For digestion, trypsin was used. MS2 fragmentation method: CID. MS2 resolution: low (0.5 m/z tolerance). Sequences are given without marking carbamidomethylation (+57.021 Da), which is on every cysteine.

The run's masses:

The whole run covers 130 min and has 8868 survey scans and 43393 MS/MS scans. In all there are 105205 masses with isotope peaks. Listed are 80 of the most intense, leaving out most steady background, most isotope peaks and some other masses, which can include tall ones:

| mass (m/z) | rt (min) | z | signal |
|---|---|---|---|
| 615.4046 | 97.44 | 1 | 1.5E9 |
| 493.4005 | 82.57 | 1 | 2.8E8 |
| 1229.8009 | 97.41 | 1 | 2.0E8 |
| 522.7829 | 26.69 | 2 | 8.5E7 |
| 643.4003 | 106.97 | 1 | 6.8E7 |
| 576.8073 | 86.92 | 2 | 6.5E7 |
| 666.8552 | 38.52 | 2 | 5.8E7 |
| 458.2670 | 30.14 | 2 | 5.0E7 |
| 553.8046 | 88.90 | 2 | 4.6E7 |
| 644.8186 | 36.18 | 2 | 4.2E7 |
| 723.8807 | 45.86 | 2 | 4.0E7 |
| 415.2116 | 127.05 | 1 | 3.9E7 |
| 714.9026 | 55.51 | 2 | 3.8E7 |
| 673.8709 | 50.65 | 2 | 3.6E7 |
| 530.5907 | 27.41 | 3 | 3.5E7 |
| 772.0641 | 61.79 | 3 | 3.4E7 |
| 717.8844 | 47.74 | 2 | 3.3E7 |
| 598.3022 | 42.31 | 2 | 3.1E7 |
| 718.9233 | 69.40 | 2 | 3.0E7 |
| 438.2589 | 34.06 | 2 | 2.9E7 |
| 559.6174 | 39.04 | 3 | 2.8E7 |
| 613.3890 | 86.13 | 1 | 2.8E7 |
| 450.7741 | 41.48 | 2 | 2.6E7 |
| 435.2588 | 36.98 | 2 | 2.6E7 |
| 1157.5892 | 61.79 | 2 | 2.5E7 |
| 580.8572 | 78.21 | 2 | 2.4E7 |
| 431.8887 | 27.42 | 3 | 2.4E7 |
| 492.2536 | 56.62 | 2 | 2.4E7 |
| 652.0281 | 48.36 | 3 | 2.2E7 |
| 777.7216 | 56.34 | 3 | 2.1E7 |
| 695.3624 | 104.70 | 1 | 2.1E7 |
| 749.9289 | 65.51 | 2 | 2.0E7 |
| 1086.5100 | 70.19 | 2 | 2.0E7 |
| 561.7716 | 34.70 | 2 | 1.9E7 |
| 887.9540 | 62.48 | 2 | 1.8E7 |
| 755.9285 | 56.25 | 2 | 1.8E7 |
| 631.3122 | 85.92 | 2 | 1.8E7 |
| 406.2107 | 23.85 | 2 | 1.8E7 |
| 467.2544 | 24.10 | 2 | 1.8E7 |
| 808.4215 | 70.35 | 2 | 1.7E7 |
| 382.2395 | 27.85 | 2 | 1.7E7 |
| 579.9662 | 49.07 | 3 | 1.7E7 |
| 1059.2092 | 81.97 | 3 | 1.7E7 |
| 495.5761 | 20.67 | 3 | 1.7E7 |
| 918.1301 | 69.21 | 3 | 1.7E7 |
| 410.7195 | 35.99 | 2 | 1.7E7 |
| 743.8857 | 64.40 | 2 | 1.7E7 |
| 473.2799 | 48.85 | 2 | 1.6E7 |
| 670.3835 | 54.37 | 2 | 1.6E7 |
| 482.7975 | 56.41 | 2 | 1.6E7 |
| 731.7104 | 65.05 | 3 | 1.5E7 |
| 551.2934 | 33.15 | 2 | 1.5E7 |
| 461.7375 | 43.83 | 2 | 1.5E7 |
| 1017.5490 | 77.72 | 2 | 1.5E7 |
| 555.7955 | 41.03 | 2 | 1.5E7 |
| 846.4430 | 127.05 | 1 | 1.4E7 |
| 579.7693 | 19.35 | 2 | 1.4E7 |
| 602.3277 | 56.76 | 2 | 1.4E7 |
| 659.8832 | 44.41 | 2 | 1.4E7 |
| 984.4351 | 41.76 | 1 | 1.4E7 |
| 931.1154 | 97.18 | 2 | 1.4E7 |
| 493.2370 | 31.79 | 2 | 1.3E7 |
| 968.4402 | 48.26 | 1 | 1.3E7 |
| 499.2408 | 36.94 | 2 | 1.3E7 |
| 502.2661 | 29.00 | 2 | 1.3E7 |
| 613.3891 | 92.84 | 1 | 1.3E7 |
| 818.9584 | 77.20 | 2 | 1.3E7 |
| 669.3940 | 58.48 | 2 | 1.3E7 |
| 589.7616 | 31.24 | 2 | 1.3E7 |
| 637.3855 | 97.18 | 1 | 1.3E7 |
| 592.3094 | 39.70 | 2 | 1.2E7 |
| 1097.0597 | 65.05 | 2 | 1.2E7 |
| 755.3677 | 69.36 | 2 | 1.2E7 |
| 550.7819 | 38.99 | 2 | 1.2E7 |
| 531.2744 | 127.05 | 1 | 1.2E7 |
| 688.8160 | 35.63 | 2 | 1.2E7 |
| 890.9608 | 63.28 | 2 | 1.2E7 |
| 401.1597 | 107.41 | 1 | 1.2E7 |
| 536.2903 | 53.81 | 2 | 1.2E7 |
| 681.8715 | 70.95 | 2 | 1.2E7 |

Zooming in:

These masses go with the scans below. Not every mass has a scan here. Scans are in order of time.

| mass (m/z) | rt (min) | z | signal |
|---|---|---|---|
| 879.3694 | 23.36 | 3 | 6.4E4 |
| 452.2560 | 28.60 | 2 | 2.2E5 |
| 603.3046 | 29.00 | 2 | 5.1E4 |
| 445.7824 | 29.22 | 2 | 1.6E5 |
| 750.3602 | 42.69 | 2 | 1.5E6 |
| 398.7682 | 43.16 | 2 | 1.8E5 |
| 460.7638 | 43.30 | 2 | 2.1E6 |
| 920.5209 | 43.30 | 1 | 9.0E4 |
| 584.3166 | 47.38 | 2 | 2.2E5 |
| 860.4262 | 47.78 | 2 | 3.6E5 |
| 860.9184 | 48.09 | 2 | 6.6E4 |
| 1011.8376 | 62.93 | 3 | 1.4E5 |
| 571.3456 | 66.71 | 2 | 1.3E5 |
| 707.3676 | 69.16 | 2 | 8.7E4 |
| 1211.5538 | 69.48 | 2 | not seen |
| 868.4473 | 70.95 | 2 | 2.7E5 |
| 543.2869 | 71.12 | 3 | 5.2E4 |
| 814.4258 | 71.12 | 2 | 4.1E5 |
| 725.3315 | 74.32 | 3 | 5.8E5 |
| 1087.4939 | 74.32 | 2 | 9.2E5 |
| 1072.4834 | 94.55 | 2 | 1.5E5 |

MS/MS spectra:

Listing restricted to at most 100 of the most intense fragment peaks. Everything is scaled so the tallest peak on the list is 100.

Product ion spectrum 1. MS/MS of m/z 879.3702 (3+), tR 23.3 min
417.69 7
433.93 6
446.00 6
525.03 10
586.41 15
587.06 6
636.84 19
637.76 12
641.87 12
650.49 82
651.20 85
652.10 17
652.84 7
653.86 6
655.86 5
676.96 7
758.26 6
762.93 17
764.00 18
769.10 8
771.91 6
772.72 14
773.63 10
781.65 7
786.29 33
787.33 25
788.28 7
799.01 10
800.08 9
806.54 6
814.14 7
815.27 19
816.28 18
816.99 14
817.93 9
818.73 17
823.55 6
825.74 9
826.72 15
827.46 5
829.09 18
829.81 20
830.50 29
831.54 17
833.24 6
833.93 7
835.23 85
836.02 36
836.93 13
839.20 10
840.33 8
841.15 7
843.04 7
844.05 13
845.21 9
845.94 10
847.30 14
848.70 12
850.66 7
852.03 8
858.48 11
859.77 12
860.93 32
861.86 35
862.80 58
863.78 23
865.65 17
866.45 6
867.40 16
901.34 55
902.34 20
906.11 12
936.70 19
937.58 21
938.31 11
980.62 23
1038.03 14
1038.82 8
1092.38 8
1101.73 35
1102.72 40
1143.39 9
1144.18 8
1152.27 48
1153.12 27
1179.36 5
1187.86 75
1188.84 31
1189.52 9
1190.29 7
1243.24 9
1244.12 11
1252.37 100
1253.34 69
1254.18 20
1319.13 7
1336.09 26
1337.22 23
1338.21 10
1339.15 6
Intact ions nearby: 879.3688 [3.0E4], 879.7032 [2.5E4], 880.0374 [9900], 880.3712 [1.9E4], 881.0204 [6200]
Peak annotations: 835.23 [y9], 1092.38 [y12 +DAA], 586.41 [b12++], 651.20 [b13++ +E], 772.72 [b15++ +PM(ox)], 830.50 [b16++ +D], 901.34 [b18++ +AA], 980.62 [b20++ +AS], 1038.03 [b21++ +N(deam)], 1101.73 [b23++ +GA], 1152.27 [b24++ +T], 1187.86 [b25++ +A], 1252.37 [b26++ +E]
Candidate: KGDKPEGESGDAEPM(ox)DAAASN(deam)GATAEN
Confidence: fairly high, 95%
Other possibilities: none in contention

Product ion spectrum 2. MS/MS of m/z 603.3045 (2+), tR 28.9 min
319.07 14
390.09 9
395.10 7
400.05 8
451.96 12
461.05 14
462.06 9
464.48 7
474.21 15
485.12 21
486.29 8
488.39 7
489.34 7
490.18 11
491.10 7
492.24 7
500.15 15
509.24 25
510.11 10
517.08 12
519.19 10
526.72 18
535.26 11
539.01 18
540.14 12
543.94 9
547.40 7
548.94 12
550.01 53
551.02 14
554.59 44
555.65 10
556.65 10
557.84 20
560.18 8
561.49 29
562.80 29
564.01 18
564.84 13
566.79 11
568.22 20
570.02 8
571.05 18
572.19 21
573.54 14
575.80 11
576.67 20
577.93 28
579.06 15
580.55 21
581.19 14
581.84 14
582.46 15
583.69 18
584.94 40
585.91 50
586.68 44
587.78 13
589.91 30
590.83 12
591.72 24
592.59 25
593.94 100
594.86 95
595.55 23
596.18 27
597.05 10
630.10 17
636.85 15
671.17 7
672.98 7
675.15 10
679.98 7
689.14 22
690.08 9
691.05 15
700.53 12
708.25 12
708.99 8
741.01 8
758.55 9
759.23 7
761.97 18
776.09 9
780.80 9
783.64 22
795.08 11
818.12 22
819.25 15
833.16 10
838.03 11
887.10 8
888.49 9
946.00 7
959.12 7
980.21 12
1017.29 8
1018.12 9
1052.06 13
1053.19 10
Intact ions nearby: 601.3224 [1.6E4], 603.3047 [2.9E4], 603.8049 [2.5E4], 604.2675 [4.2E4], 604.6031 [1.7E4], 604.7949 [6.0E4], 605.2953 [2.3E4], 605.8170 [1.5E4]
Peak annotations: 319.07 [y3 +ATK], 390.09 [y4 +A], 461.05 [y5 +A], 589.91 [y6 +E], 689.14 [y7 +V], 818.12 [y8 +E], 1017.29 [y10 +AQ], 517.08 [b5], 887.10 [b9], 671.17 [y7-H2O], 464.48 [y9-H2O++], 593.94 [p-H2O++], 590.83 [y6 M+1], 690.08 [y7 M+1], 819.25 [y8 M+1]
Candidate: STAQEVEAAATK
Confidence: high, 99%
Other possibilities: none in contention

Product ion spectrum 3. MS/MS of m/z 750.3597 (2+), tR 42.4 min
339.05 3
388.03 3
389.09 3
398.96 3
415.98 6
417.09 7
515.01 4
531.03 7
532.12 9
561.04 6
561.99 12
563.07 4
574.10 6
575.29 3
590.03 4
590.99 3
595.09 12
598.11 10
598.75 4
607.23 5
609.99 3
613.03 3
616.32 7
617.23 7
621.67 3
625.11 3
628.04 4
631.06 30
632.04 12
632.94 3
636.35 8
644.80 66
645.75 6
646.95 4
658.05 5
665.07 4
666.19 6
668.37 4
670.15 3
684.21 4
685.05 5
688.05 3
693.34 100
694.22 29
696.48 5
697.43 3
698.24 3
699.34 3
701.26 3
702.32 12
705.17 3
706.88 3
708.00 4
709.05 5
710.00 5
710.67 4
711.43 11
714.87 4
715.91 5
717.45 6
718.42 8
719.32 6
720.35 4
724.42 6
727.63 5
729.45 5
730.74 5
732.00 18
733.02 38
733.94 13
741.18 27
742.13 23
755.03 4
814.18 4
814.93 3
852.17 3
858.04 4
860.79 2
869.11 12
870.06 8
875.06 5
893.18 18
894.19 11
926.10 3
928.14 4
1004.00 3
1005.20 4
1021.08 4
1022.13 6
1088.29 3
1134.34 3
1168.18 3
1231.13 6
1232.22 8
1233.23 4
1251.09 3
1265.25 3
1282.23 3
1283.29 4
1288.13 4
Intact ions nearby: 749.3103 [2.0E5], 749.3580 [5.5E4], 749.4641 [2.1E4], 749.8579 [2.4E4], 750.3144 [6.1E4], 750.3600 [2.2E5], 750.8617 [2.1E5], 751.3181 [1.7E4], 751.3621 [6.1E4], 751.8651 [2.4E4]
Peak annotations: 574.10 [y6], 631.06 [y7 +G], 893.18 [y9 +FD], 1134.34 [y11 +LQ], 644.80 [y13++ +GP], 693.34 [y14++ +P], 607.23 [b6], 869.11 [b8 +FD], 590.03 [b6-NH3], 852.17 [b8-NH3], 741.18 [p-H2O++], 575.29 [y6 M+1], 632.04 [y7 M+1], 870.06 [b8 M+1], 894.19 [y9 M+1]
Candidate: NPGPLQFDGPGSDAK
Confidence: medium, 80%
Other possibilities: none in contention

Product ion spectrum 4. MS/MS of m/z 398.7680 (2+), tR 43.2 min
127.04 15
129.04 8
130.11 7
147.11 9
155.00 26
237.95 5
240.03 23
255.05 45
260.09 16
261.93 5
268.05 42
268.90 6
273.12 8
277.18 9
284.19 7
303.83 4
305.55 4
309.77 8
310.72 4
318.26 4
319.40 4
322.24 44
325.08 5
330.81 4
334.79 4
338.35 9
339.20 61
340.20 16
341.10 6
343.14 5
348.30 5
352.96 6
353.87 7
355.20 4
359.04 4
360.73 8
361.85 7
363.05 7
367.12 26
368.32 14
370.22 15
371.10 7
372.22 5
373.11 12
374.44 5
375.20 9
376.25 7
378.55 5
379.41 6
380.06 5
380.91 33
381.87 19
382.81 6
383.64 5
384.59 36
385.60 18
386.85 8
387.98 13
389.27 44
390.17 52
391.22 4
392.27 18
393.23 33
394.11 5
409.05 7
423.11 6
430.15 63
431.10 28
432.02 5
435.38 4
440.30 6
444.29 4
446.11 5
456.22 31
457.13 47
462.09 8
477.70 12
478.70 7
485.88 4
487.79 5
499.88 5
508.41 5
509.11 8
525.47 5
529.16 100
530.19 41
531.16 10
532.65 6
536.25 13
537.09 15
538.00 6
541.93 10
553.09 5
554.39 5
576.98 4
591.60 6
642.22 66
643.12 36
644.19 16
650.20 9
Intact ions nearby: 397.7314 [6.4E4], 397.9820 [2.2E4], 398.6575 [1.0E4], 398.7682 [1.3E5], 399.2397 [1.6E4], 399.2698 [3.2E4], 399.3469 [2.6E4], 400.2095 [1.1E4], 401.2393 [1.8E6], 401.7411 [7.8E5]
Peak annotations: 147.11 [y1 +K], 260.09 [y2 +L], 373.11 [y3 +I], 430.15 [y4 +G], 529.16 [y5 +V], 642.22 [y6 +I], 370.22 [y7++ +P], 155.00 [b2 +GP], 268.05 [b3 +I], 367.12 [b4 +V], 129.04 [y1-H2O], 355.20 [y3-H2O], 127.04 [a2], 240.03 [a3], 530.19 [y5 M+1], 643.12 [y6 M+1]
Candidate: GPIVGILK
Confidence: fairly high, 90%
Other possibilities: none in contention

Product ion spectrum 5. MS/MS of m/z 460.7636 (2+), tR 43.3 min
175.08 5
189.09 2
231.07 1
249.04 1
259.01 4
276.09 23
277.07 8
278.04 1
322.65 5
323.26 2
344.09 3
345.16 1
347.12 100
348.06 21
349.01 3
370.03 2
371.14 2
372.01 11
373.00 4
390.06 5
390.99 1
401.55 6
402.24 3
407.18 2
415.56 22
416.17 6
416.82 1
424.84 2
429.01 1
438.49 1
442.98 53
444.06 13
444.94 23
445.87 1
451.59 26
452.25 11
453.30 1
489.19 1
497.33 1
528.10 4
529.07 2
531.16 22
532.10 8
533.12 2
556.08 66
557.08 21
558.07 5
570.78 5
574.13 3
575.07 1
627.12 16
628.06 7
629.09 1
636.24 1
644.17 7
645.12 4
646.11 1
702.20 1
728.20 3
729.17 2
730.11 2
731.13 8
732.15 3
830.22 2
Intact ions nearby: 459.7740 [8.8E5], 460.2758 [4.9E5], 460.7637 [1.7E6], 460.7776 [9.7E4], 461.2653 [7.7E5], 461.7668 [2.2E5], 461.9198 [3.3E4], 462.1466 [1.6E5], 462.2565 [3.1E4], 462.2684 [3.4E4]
Peak annotations: 175.08 [y1 +R], 276.09 [y2 +T], 347.12 [y3 +A], 531.16 [y5 +AL], 322.65 [y6++ +I], 277.07 [b2 +EF], 390.06 [b3 +I], 574.13 [b5 +AL], 372.01 [b3-H2O], 451.59 [p-H2O++], 373.00 [b3-H2O M+1], 390.99 [b3 M+1], 532.10 [y5 M+1], 575.07 [b5 M+1]
Candidate: EFIALATR
Confidence: high, 99%
Other possibilities: none in contention

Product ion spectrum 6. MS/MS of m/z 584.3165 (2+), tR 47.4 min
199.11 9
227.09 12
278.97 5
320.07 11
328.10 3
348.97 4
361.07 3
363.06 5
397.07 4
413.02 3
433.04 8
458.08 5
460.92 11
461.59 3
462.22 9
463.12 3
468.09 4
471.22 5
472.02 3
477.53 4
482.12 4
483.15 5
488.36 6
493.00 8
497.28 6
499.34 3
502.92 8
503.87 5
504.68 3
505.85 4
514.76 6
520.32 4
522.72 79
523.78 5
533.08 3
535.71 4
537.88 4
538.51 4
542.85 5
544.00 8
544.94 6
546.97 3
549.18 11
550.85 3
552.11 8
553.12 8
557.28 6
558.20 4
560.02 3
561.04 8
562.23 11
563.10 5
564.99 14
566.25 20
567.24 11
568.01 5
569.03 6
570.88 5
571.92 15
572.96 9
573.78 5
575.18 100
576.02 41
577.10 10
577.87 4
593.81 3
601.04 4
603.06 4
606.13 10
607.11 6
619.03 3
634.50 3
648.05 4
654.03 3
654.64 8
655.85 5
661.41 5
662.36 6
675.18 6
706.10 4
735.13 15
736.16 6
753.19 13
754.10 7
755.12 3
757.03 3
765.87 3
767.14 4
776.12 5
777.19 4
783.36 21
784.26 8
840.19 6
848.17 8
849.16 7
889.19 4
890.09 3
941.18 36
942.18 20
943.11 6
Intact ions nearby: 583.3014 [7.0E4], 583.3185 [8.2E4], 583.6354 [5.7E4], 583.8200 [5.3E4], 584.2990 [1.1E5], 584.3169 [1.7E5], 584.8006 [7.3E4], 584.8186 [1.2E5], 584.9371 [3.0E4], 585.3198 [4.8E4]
Peak annotations: 493.00 [y5], 606.13 [y6 +I], 753.19 [y7 +F], 840.19 [y8 +S], 941.18 [y9 +T], 227.09 [b2 +IL], 328.10 [b3 +T], 562.23 [b5 +SF], 675.18 [b6 +I], 735.13 [y7-H2O], 462.22 [y9-H2O++], 397.07 [b4-H2O], 199.11 [a2], 575.18 [p-H2O++], 563.10 [b5 M+1], 754.10 [y7 M+1], 942.18 [y9 M+1]
Candidate: ILTSFISDGSK
Confidence: fairly high, 95%
Other possibilities: none in contention

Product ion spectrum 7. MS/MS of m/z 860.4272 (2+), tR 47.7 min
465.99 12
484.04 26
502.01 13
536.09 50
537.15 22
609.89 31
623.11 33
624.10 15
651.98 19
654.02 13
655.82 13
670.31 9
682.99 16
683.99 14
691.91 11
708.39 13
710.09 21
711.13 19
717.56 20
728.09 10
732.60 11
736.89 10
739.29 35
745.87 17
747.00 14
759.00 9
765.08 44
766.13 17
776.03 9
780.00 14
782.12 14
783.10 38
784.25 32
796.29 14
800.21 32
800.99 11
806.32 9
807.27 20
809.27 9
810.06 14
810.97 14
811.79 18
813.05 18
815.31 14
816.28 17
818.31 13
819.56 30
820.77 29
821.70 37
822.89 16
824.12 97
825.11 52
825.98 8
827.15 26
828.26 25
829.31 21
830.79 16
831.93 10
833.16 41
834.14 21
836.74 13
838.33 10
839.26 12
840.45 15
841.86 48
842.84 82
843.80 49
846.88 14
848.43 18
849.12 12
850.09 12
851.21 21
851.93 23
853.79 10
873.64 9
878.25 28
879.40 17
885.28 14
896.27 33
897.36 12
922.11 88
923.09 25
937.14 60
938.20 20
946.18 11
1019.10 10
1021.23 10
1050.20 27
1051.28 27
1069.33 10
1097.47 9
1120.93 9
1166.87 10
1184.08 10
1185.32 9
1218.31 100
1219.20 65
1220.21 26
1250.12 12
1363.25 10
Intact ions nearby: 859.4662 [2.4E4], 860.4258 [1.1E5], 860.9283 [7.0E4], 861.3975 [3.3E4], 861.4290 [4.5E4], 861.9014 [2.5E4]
Peak annotations: 536.09 [y4], 623.11 [y5 +S], 710.09 [y6 +S], 824.12 [y7 +N], 937.14 [y8 +I], 1050.20 [y9 +L], 1218.31 [y11 +PA], 609.89 [y11++], 739.29 [y14++ +DGS], 502.01 [b5], 783.10 [b8 +PAL], 896.27 [b9 +I], 484.04 [b5-H2O], 651.98 [b7-H2O], 765.08 [b8-H2O], 878.25 [b9-H2O], 851.21 [p-H2O++], 537.15 [y4 M+1], 624.10 [y5 M+1], 766.13 [b8-H2O M+1], 825.11 [y7 M+1], 879.40 [b9-H2O M+1], 897.36 [b9 M+1], 938.20 [y8 M+1], 1219.20 [y11 M+1]
Candidate: ELDGSPALINSSPYEK
Confidence: high, 99%
Other possibilities: none in contention

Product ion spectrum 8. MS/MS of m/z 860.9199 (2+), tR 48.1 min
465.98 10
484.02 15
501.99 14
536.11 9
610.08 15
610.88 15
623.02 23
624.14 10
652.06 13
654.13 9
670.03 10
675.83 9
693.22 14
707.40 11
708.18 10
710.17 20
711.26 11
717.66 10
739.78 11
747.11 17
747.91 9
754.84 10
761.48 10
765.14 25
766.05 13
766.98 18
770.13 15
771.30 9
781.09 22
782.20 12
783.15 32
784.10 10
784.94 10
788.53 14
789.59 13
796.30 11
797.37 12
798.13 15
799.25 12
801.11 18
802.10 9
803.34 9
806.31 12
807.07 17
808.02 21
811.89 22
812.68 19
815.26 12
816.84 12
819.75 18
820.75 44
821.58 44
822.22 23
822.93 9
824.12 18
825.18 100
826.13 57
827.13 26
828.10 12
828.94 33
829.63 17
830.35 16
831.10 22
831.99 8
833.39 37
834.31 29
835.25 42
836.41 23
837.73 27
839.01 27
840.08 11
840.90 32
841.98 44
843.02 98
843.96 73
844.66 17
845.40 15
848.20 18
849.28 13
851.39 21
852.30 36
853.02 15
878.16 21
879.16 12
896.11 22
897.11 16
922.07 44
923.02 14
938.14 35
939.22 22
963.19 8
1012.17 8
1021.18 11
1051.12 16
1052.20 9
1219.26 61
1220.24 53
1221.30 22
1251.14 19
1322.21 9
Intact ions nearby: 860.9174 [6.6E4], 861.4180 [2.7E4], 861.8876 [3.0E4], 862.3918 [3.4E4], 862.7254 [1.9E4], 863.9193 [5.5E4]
Relative to scan 7, the neutral mass is about 0.99 Da heavier. The peaks in common include that scan's b5, b8, y4, y5, y6 and y14++.
Peak annotations: 536.11 [y4], 623.02 [y5 +S], 710.17 [y6 +S], 825.18 [y7 +N(deam)], 938.14 [y8 +I], 1219.26 [y11 +PAL], 739.78 [y14++ +DGS], 796.30 [y15++ +L], 501.99 [b5], 670.03 [b7 +PA], 783.15 [b8 +L], 807.07 [y7-H2O], 484.02 [b5-H2O], 652.06 [b7-H2O], 765.14 [b8-H2O], 624.14 [y5 M+1], 711.26 [y6 M+1], 766.05 [b8-H2O M+1], 784.10 [b8 M+1], 826.13 [y7 M+1], 939.22 [y8 M+1], 1220.24 [y11 M+1]
Candidate: ELDGSPALIN(deam)SSPYEK
Confidence: fairly high, 90%
Other possibilities: none in contention

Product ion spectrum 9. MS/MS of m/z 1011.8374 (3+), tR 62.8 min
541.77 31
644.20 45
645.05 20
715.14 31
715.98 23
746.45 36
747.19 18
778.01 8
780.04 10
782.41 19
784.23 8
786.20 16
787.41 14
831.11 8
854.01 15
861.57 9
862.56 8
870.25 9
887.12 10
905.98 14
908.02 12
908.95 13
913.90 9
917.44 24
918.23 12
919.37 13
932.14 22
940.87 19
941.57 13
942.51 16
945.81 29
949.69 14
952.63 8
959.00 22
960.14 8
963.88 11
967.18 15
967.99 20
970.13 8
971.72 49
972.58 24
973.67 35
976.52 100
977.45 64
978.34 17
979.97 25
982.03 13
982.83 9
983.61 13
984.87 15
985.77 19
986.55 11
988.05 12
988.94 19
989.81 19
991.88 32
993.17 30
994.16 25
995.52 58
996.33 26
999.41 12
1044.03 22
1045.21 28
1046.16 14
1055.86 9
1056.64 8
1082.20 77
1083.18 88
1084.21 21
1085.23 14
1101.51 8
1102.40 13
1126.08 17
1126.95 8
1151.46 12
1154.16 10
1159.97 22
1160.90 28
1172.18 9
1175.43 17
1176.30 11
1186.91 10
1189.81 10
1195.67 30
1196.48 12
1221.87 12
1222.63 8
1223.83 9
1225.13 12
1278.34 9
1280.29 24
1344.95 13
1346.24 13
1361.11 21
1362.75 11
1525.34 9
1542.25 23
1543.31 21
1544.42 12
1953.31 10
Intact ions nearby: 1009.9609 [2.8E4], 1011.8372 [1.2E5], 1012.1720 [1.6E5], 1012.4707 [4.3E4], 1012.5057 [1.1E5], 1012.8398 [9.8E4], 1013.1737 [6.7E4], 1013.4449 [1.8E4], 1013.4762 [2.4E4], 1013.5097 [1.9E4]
Peak annotations: 644.20 [y6], 715.14 [y7 +A], 786.20 [y8 +A], 1082.20 [y12], 541.77 [y12++], 746.45 [y17++], 995.52 [y25++], 1045.21 [y26++ +V], 1102.40 [y27++ +N], 1175.43 [y28++ +M(ox)], 1346.24 [y31++ +DLI], 831.11 [b7], 1172.18 [b11], 940.87 [b21++], 976.52 [b22++ +A], 1159.97 [b27++], 1195.67 [b28++ +A], 645.05 [y6 M+1]
Candidate: NVEDLIM(ox)NVGAGGGGAAPVAAAPAGAAAPAAEEK
Confidence: fairly high, 90%
Other possibilities: none in contention

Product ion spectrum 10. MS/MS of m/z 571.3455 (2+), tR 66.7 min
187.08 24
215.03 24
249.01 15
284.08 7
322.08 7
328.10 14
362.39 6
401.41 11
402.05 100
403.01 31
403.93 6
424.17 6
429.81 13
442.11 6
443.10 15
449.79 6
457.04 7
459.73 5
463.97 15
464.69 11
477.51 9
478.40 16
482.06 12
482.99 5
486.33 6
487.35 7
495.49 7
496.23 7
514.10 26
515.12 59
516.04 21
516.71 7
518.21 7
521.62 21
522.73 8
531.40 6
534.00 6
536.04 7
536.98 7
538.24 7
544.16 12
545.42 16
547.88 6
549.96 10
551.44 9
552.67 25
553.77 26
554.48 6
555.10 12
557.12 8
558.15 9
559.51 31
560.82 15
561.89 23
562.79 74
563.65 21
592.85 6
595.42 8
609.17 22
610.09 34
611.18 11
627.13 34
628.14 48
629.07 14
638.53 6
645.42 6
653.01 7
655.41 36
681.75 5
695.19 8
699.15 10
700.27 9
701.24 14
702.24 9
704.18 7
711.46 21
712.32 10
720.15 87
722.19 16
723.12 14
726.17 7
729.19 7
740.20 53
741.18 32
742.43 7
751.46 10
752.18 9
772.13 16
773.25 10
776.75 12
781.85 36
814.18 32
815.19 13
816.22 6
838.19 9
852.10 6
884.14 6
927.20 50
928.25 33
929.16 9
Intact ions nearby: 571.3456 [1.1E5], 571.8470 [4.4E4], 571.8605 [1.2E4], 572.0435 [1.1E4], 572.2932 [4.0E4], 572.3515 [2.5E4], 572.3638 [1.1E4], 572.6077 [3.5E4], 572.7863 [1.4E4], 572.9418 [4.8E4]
Peak annotations: 402.05 [y4], 515.12 [y5 +I], 628.14 [y6 +L], 699.15 [y7 +A], 814.18 [y8 +D], 927.20 [y9 +L], 215.03 [b2 +TL], 328.10 [b3 +L], 443.10 [b4 +D], 514.10 [b5 +A], 627.13 [b6 +L], 740.20 [b7 +I], 609.17 [b6-H2O], 722.19 [b7-H2O], 403.01 [y4 M+1], 516.04 [y5 M+1], 629.07 [y6 M+1], 741.18 [b7 M+1], 815.19 [y8 M+1], 928.25 [y9 M+1]
Candidate: TLLDALIPASK
Confidence: high, 99%
Other possibilities: none in contention

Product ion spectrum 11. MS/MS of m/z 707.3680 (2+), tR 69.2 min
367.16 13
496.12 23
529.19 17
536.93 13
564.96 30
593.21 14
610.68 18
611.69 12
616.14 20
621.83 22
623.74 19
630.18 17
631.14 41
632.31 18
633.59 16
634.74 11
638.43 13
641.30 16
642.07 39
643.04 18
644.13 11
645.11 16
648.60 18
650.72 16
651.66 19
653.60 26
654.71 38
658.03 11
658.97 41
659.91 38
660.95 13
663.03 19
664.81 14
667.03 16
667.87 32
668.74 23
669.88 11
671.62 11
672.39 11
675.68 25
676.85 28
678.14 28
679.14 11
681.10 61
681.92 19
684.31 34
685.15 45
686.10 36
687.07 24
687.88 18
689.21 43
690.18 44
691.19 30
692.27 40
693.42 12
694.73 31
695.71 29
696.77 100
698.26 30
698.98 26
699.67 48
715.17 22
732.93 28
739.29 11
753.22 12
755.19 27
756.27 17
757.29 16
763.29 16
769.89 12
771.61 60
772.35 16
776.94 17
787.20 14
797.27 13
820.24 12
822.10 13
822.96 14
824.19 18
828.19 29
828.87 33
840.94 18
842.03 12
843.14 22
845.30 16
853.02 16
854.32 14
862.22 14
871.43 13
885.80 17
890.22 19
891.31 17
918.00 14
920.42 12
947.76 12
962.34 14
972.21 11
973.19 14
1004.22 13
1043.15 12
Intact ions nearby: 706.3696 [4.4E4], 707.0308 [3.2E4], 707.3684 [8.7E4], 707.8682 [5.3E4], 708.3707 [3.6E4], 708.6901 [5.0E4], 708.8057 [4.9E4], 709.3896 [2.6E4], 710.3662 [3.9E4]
Peak annotations: 367.16 [y3 +YGK], 496.12 [y4 +E], 772.35 [y6 +LY], 698.26 [p-H2O++]
Candidate: GLSLAEALYEYGK
Confidence: fairly high, 90%
Other possibilities: none in contention

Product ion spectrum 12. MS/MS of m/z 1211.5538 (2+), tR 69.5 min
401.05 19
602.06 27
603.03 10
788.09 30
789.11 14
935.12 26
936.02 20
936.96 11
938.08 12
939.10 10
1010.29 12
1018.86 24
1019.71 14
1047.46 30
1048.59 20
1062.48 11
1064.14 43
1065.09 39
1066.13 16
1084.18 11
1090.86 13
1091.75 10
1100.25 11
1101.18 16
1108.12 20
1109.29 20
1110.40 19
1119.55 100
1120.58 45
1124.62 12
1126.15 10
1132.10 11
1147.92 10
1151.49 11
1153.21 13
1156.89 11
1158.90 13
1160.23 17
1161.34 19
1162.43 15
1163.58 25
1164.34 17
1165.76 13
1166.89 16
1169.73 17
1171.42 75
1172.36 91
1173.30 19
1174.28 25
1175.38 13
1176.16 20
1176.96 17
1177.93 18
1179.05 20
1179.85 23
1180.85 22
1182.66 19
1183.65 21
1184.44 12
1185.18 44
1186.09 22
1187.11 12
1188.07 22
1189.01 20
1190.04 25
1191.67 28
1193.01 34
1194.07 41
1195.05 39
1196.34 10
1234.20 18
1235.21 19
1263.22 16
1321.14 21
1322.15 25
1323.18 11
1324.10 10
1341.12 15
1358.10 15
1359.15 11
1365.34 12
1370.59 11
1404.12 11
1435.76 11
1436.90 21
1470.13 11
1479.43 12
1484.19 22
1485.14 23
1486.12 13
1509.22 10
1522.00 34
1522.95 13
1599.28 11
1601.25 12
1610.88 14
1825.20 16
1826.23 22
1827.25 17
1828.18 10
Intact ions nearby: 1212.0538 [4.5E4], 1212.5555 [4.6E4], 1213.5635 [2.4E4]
Peak annotations: 401.05 [y3 +PER], 602.06 [y5 +SN], 788.09 [y6 +W], 935.12 [y7 +F], 1064.14 [y8 +E], 1234.20 [y10 +GI], 1018.86 [y17++], 1047.46 [y18++ +G], 1090.86 [y19++ +S], 1119.55 [y20++ +G], 938.08 [b10], 1101.18 [b11 +Y], 1084.18 [b11-NH3], 603.03 [y5 M+1], 789.11 [y6 M+1]
Candidate: AIGSGPNPEDYSGIEFWSNPER
Confidence: high, 99%
Other possibilities: none in contention

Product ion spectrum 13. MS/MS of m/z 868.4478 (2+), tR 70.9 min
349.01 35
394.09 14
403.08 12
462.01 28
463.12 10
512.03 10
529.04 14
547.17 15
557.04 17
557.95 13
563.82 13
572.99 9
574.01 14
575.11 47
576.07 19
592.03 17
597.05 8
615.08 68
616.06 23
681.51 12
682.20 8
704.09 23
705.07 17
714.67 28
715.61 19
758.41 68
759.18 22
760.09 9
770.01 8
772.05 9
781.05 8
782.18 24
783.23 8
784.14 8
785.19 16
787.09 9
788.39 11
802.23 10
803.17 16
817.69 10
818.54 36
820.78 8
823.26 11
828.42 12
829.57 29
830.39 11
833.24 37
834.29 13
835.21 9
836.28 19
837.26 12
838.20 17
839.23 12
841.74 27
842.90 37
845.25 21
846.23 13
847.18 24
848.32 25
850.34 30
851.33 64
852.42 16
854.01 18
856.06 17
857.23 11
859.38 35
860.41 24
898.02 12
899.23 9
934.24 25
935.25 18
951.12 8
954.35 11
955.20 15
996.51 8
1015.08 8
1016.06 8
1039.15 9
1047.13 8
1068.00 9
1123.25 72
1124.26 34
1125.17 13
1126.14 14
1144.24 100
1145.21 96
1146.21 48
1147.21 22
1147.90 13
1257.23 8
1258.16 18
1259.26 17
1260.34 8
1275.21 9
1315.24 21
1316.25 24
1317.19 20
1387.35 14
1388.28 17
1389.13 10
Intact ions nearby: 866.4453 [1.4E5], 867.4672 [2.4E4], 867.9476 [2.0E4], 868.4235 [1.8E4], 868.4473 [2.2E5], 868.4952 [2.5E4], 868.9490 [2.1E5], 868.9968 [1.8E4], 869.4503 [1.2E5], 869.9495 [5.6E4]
Peak annotations: 349.01 [y3 +SSR], 462.01 [y4 +L], 575.11 [y5 +L], 704.09 [y6 +E], 833.24 [y7 +E], 934.24 [y8 +T], 714.67 [y13++], 758.41 [y14++ +S], 592.03 [b6], 802.23 [b8 +PL], 403.08 [b4-H2O], 574.01 [b6-H2O], 784.14 [b8-H2O], 785.19 [b8-NH3], 1144.24 [y10 or b11-NH3], 859.38 [p-H2O++], 463.12 [y4 M+1], 576.07 [y5 M+1], 834.29 [y7 M+1], 935.25 [y8 M+1]
Candidate: GYSLGNPLTEELLSSR
Confidence: high, 99%
Other possibilities: none in contention

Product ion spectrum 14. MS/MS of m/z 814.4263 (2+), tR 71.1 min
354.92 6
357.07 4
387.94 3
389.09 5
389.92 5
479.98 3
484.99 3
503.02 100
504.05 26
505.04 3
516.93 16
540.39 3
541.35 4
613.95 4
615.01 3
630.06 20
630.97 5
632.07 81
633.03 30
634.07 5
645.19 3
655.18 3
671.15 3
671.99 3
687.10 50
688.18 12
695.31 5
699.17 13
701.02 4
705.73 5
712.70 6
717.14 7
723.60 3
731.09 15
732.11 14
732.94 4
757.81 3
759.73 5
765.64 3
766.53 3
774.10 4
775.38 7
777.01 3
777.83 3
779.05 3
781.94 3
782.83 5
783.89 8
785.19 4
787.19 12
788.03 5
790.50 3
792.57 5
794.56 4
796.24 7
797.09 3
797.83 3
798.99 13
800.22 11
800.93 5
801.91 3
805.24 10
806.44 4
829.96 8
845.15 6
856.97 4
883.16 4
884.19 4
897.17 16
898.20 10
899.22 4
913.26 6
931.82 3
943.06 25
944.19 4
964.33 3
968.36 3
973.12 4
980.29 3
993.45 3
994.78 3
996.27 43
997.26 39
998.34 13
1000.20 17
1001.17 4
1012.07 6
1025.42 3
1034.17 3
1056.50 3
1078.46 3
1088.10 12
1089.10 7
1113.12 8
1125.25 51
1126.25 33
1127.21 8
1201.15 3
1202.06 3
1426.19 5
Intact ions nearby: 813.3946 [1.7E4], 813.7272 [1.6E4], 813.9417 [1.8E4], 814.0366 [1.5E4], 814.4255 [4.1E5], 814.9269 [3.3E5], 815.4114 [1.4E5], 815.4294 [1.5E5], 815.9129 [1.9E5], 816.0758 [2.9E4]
Peak annotations: 503.02 [y5], 632.07 [y6 +E], 731.09 [y7 +V], 1088.10 [y10 +DEL], 655.18 [b6], 897.17 [b8 +EL], 996.27 [b9 +V], 1125.25 [b10 +E], 387.94 [y4-H2O], 484.99 [y5-H2O], 968.36 [a9], 805.24 [p-H2O++], 504.05 [y5 M+1], 633.03 [y6 M+1], 898.20 [b8 M+1], 1089.10 [y10 M+1], 1126.25 [b10 M+1]
Candidate: AIEILDELVEPGSDK
Confidence: fairly high, 95%
Other possibilities: none in contention

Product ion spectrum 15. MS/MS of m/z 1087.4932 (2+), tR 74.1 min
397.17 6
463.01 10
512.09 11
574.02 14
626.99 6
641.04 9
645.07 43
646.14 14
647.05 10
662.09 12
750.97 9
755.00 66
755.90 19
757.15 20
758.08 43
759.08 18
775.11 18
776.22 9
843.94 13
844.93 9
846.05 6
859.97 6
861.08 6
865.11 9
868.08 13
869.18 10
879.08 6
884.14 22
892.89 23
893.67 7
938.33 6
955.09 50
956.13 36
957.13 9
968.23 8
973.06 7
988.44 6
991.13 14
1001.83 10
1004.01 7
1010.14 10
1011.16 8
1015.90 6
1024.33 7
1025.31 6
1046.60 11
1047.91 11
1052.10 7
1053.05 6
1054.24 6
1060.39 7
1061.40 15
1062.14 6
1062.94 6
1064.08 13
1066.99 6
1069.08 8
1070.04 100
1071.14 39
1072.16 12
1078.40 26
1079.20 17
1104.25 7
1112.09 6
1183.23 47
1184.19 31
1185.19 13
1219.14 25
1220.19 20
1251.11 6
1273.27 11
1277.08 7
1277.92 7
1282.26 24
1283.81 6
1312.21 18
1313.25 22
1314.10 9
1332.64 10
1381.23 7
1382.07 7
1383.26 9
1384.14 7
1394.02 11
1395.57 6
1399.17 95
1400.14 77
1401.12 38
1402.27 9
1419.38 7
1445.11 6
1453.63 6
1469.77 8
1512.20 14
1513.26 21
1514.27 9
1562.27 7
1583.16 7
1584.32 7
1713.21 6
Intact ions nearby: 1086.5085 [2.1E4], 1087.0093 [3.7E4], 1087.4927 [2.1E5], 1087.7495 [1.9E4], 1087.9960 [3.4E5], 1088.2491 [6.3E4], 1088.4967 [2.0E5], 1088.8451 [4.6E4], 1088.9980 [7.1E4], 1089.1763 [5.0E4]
Peak annotations: 512.09 [y4], 641.04 [y5 +E], 755.00 [y6 +N], 868.08 [y7 +L], 955.09 [y8 +S], 1070.04 [y9 +D], 1183.23 [y10 +L], 1312.21 [y11 +E], 1399.17 [y12 +S], 662.09 [b6], 775.11 [b7 +I], 991.13 [b9 +SE], 1104.25 [b10 +L], 1219.14 [b11 +D], 1419.38 [b13 +SL], 1052.10 [y9-H2O], 1381.23 [y12-H2O], 574.02 [b5-NH3], 645.07 [b6-NH3], 758.08 [b7-NH3], 843.94 [b8-H2O], 973.06 [b9-H2O], 757.15 [b7-H2O or y13++], 1078.40 [p-H2O++], 646.14 [b6-NH3 M+1], 755.90 [y6 M+1], 759.08 [b7-NH3 M+1], 776.22 [b7 M+1], 956.13 [y8 M+1], 1071.14 [y9 M+1], 1184.19 [y10 M+1], 1220.19 [b11 M+1], 1382.07 [y12-H2O M+1], 1400.14 [y12 M+1]
Candidate: QAFDEAISELDSLNEDSYK
Confidence: high, 99%
Other possibilities: none in contention

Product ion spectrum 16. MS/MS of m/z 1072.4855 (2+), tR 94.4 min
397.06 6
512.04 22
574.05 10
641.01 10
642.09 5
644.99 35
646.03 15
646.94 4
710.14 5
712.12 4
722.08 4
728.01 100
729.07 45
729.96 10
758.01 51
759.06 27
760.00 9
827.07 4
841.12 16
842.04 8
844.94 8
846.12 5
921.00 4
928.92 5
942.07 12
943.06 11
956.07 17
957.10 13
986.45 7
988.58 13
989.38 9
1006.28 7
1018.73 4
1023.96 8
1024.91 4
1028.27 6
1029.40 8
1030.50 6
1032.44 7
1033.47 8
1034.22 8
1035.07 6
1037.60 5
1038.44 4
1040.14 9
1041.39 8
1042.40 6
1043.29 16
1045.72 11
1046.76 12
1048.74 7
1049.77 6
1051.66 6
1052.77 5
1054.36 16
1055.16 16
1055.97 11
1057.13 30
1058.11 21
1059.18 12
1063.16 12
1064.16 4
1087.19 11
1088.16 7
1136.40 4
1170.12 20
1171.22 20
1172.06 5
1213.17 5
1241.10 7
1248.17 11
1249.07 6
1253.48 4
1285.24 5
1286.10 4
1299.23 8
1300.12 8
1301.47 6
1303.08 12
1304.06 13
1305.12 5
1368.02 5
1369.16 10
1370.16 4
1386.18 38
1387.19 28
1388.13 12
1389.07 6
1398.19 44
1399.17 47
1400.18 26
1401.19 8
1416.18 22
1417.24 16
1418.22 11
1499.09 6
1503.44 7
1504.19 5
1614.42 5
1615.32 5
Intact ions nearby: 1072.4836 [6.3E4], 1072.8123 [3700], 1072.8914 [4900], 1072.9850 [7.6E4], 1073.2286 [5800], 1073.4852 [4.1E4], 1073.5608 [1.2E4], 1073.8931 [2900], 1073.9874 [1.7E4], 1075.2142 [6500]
Peak annotations: 397.06 [y3 +SYK], 512.04 [y4 +D], 641.01 [y5 +E], 728.01 [y6 +S], 841.12 [y7 +L], 942.07 [y8 +T], 1057.13 [y9 +D], 1170.12 [y10 +L], 1299.23 [y11 +E], 1386.18 [y12 +S], 574.05 [b5], 644.99 [b6 +A], 758.01 [b7 +I], 844.94 [b8 +S], 1087.19 [b10 +EL], 1416.18 [b13 +DTL], 1503.44 [b14 +S], 710.14 [y6-H2O], 1040.14 [y9-NH3], 827.07 [b8-H2O], 956.07 [b9-H2O], 1285.24 [b12-H2O], 1614.42 [b15-H2O], 1063.16 [p-H2O++], 642.09 [y5 M+1], 646.03 [b6 M+1], 729.07 [y6 M+1], 759.06 [b7 M+1], 842.04 [y7 M+1], 846.12 [b8 M+1], 1058.11 [y9 M+1], 1088.16 [b10 M+1], 1286.10 [b12-H2O M+1], 1300.12 [y11 M+1], 1387.19 [y12 M+1], 1417.24 [b13 M+1]
Candidate: (pyro)-QAFDEAISELDTLSEDSYK
Confidence: high, 99%
Other possibilities: none in contention

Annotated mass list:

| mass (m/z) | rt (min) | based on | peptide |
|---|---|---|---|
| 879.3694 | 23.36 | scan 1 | KGDKPEGESGDAEPM(ox)DAAASN(deam)GATAEN |
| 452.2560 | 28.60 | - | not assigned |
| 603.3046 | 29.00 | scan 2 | STAQEVEAAATK |
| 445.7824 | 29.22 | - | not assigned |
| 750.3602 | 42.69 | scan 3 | NPGPLQFDGPGSDAK (uncertain) |
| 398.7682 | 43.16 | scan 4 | GPIVGILK |
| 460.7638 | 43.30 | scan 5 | EFIALATR |
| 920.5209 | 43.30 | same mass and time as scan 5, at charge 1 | EFIALATR |
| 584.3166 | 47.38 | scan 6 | ILTSFISDGSK |
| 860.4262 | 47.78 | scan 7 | ELDGSPALINSSPYEK |
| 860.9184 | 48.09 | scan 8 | ELDGSPALIN(deam)SSPYEK |
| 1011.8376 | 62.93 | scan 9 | NVEDLIM(ox)NVGAGGGGAAPVAAAPAGAAAPAAEEK |
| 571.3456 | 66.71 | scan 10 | TLLDALIPASK |
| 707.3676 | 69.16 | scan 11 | GLSLAEALYEYGK |
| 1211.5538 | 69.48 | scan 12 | AIGSGPNPEDYSGIEFWSNPER |
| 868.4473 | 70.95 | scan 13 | GYSLGNPLTEELLSSR |
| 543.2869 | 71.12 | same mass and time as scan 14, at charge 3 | AIEILDELVEPGSDK |
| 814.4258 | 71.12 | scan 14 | AIEILDELVEPGSDK |
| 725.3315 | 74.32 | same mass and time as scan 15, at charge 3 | QAFDEAISELDSLNEDSYK |
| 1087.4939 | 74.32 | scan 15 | QAFDEAISELDSLNEDSYK |
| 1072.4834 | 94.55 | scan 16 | (pyro)-QAFDEAISELDTLSEDSYK |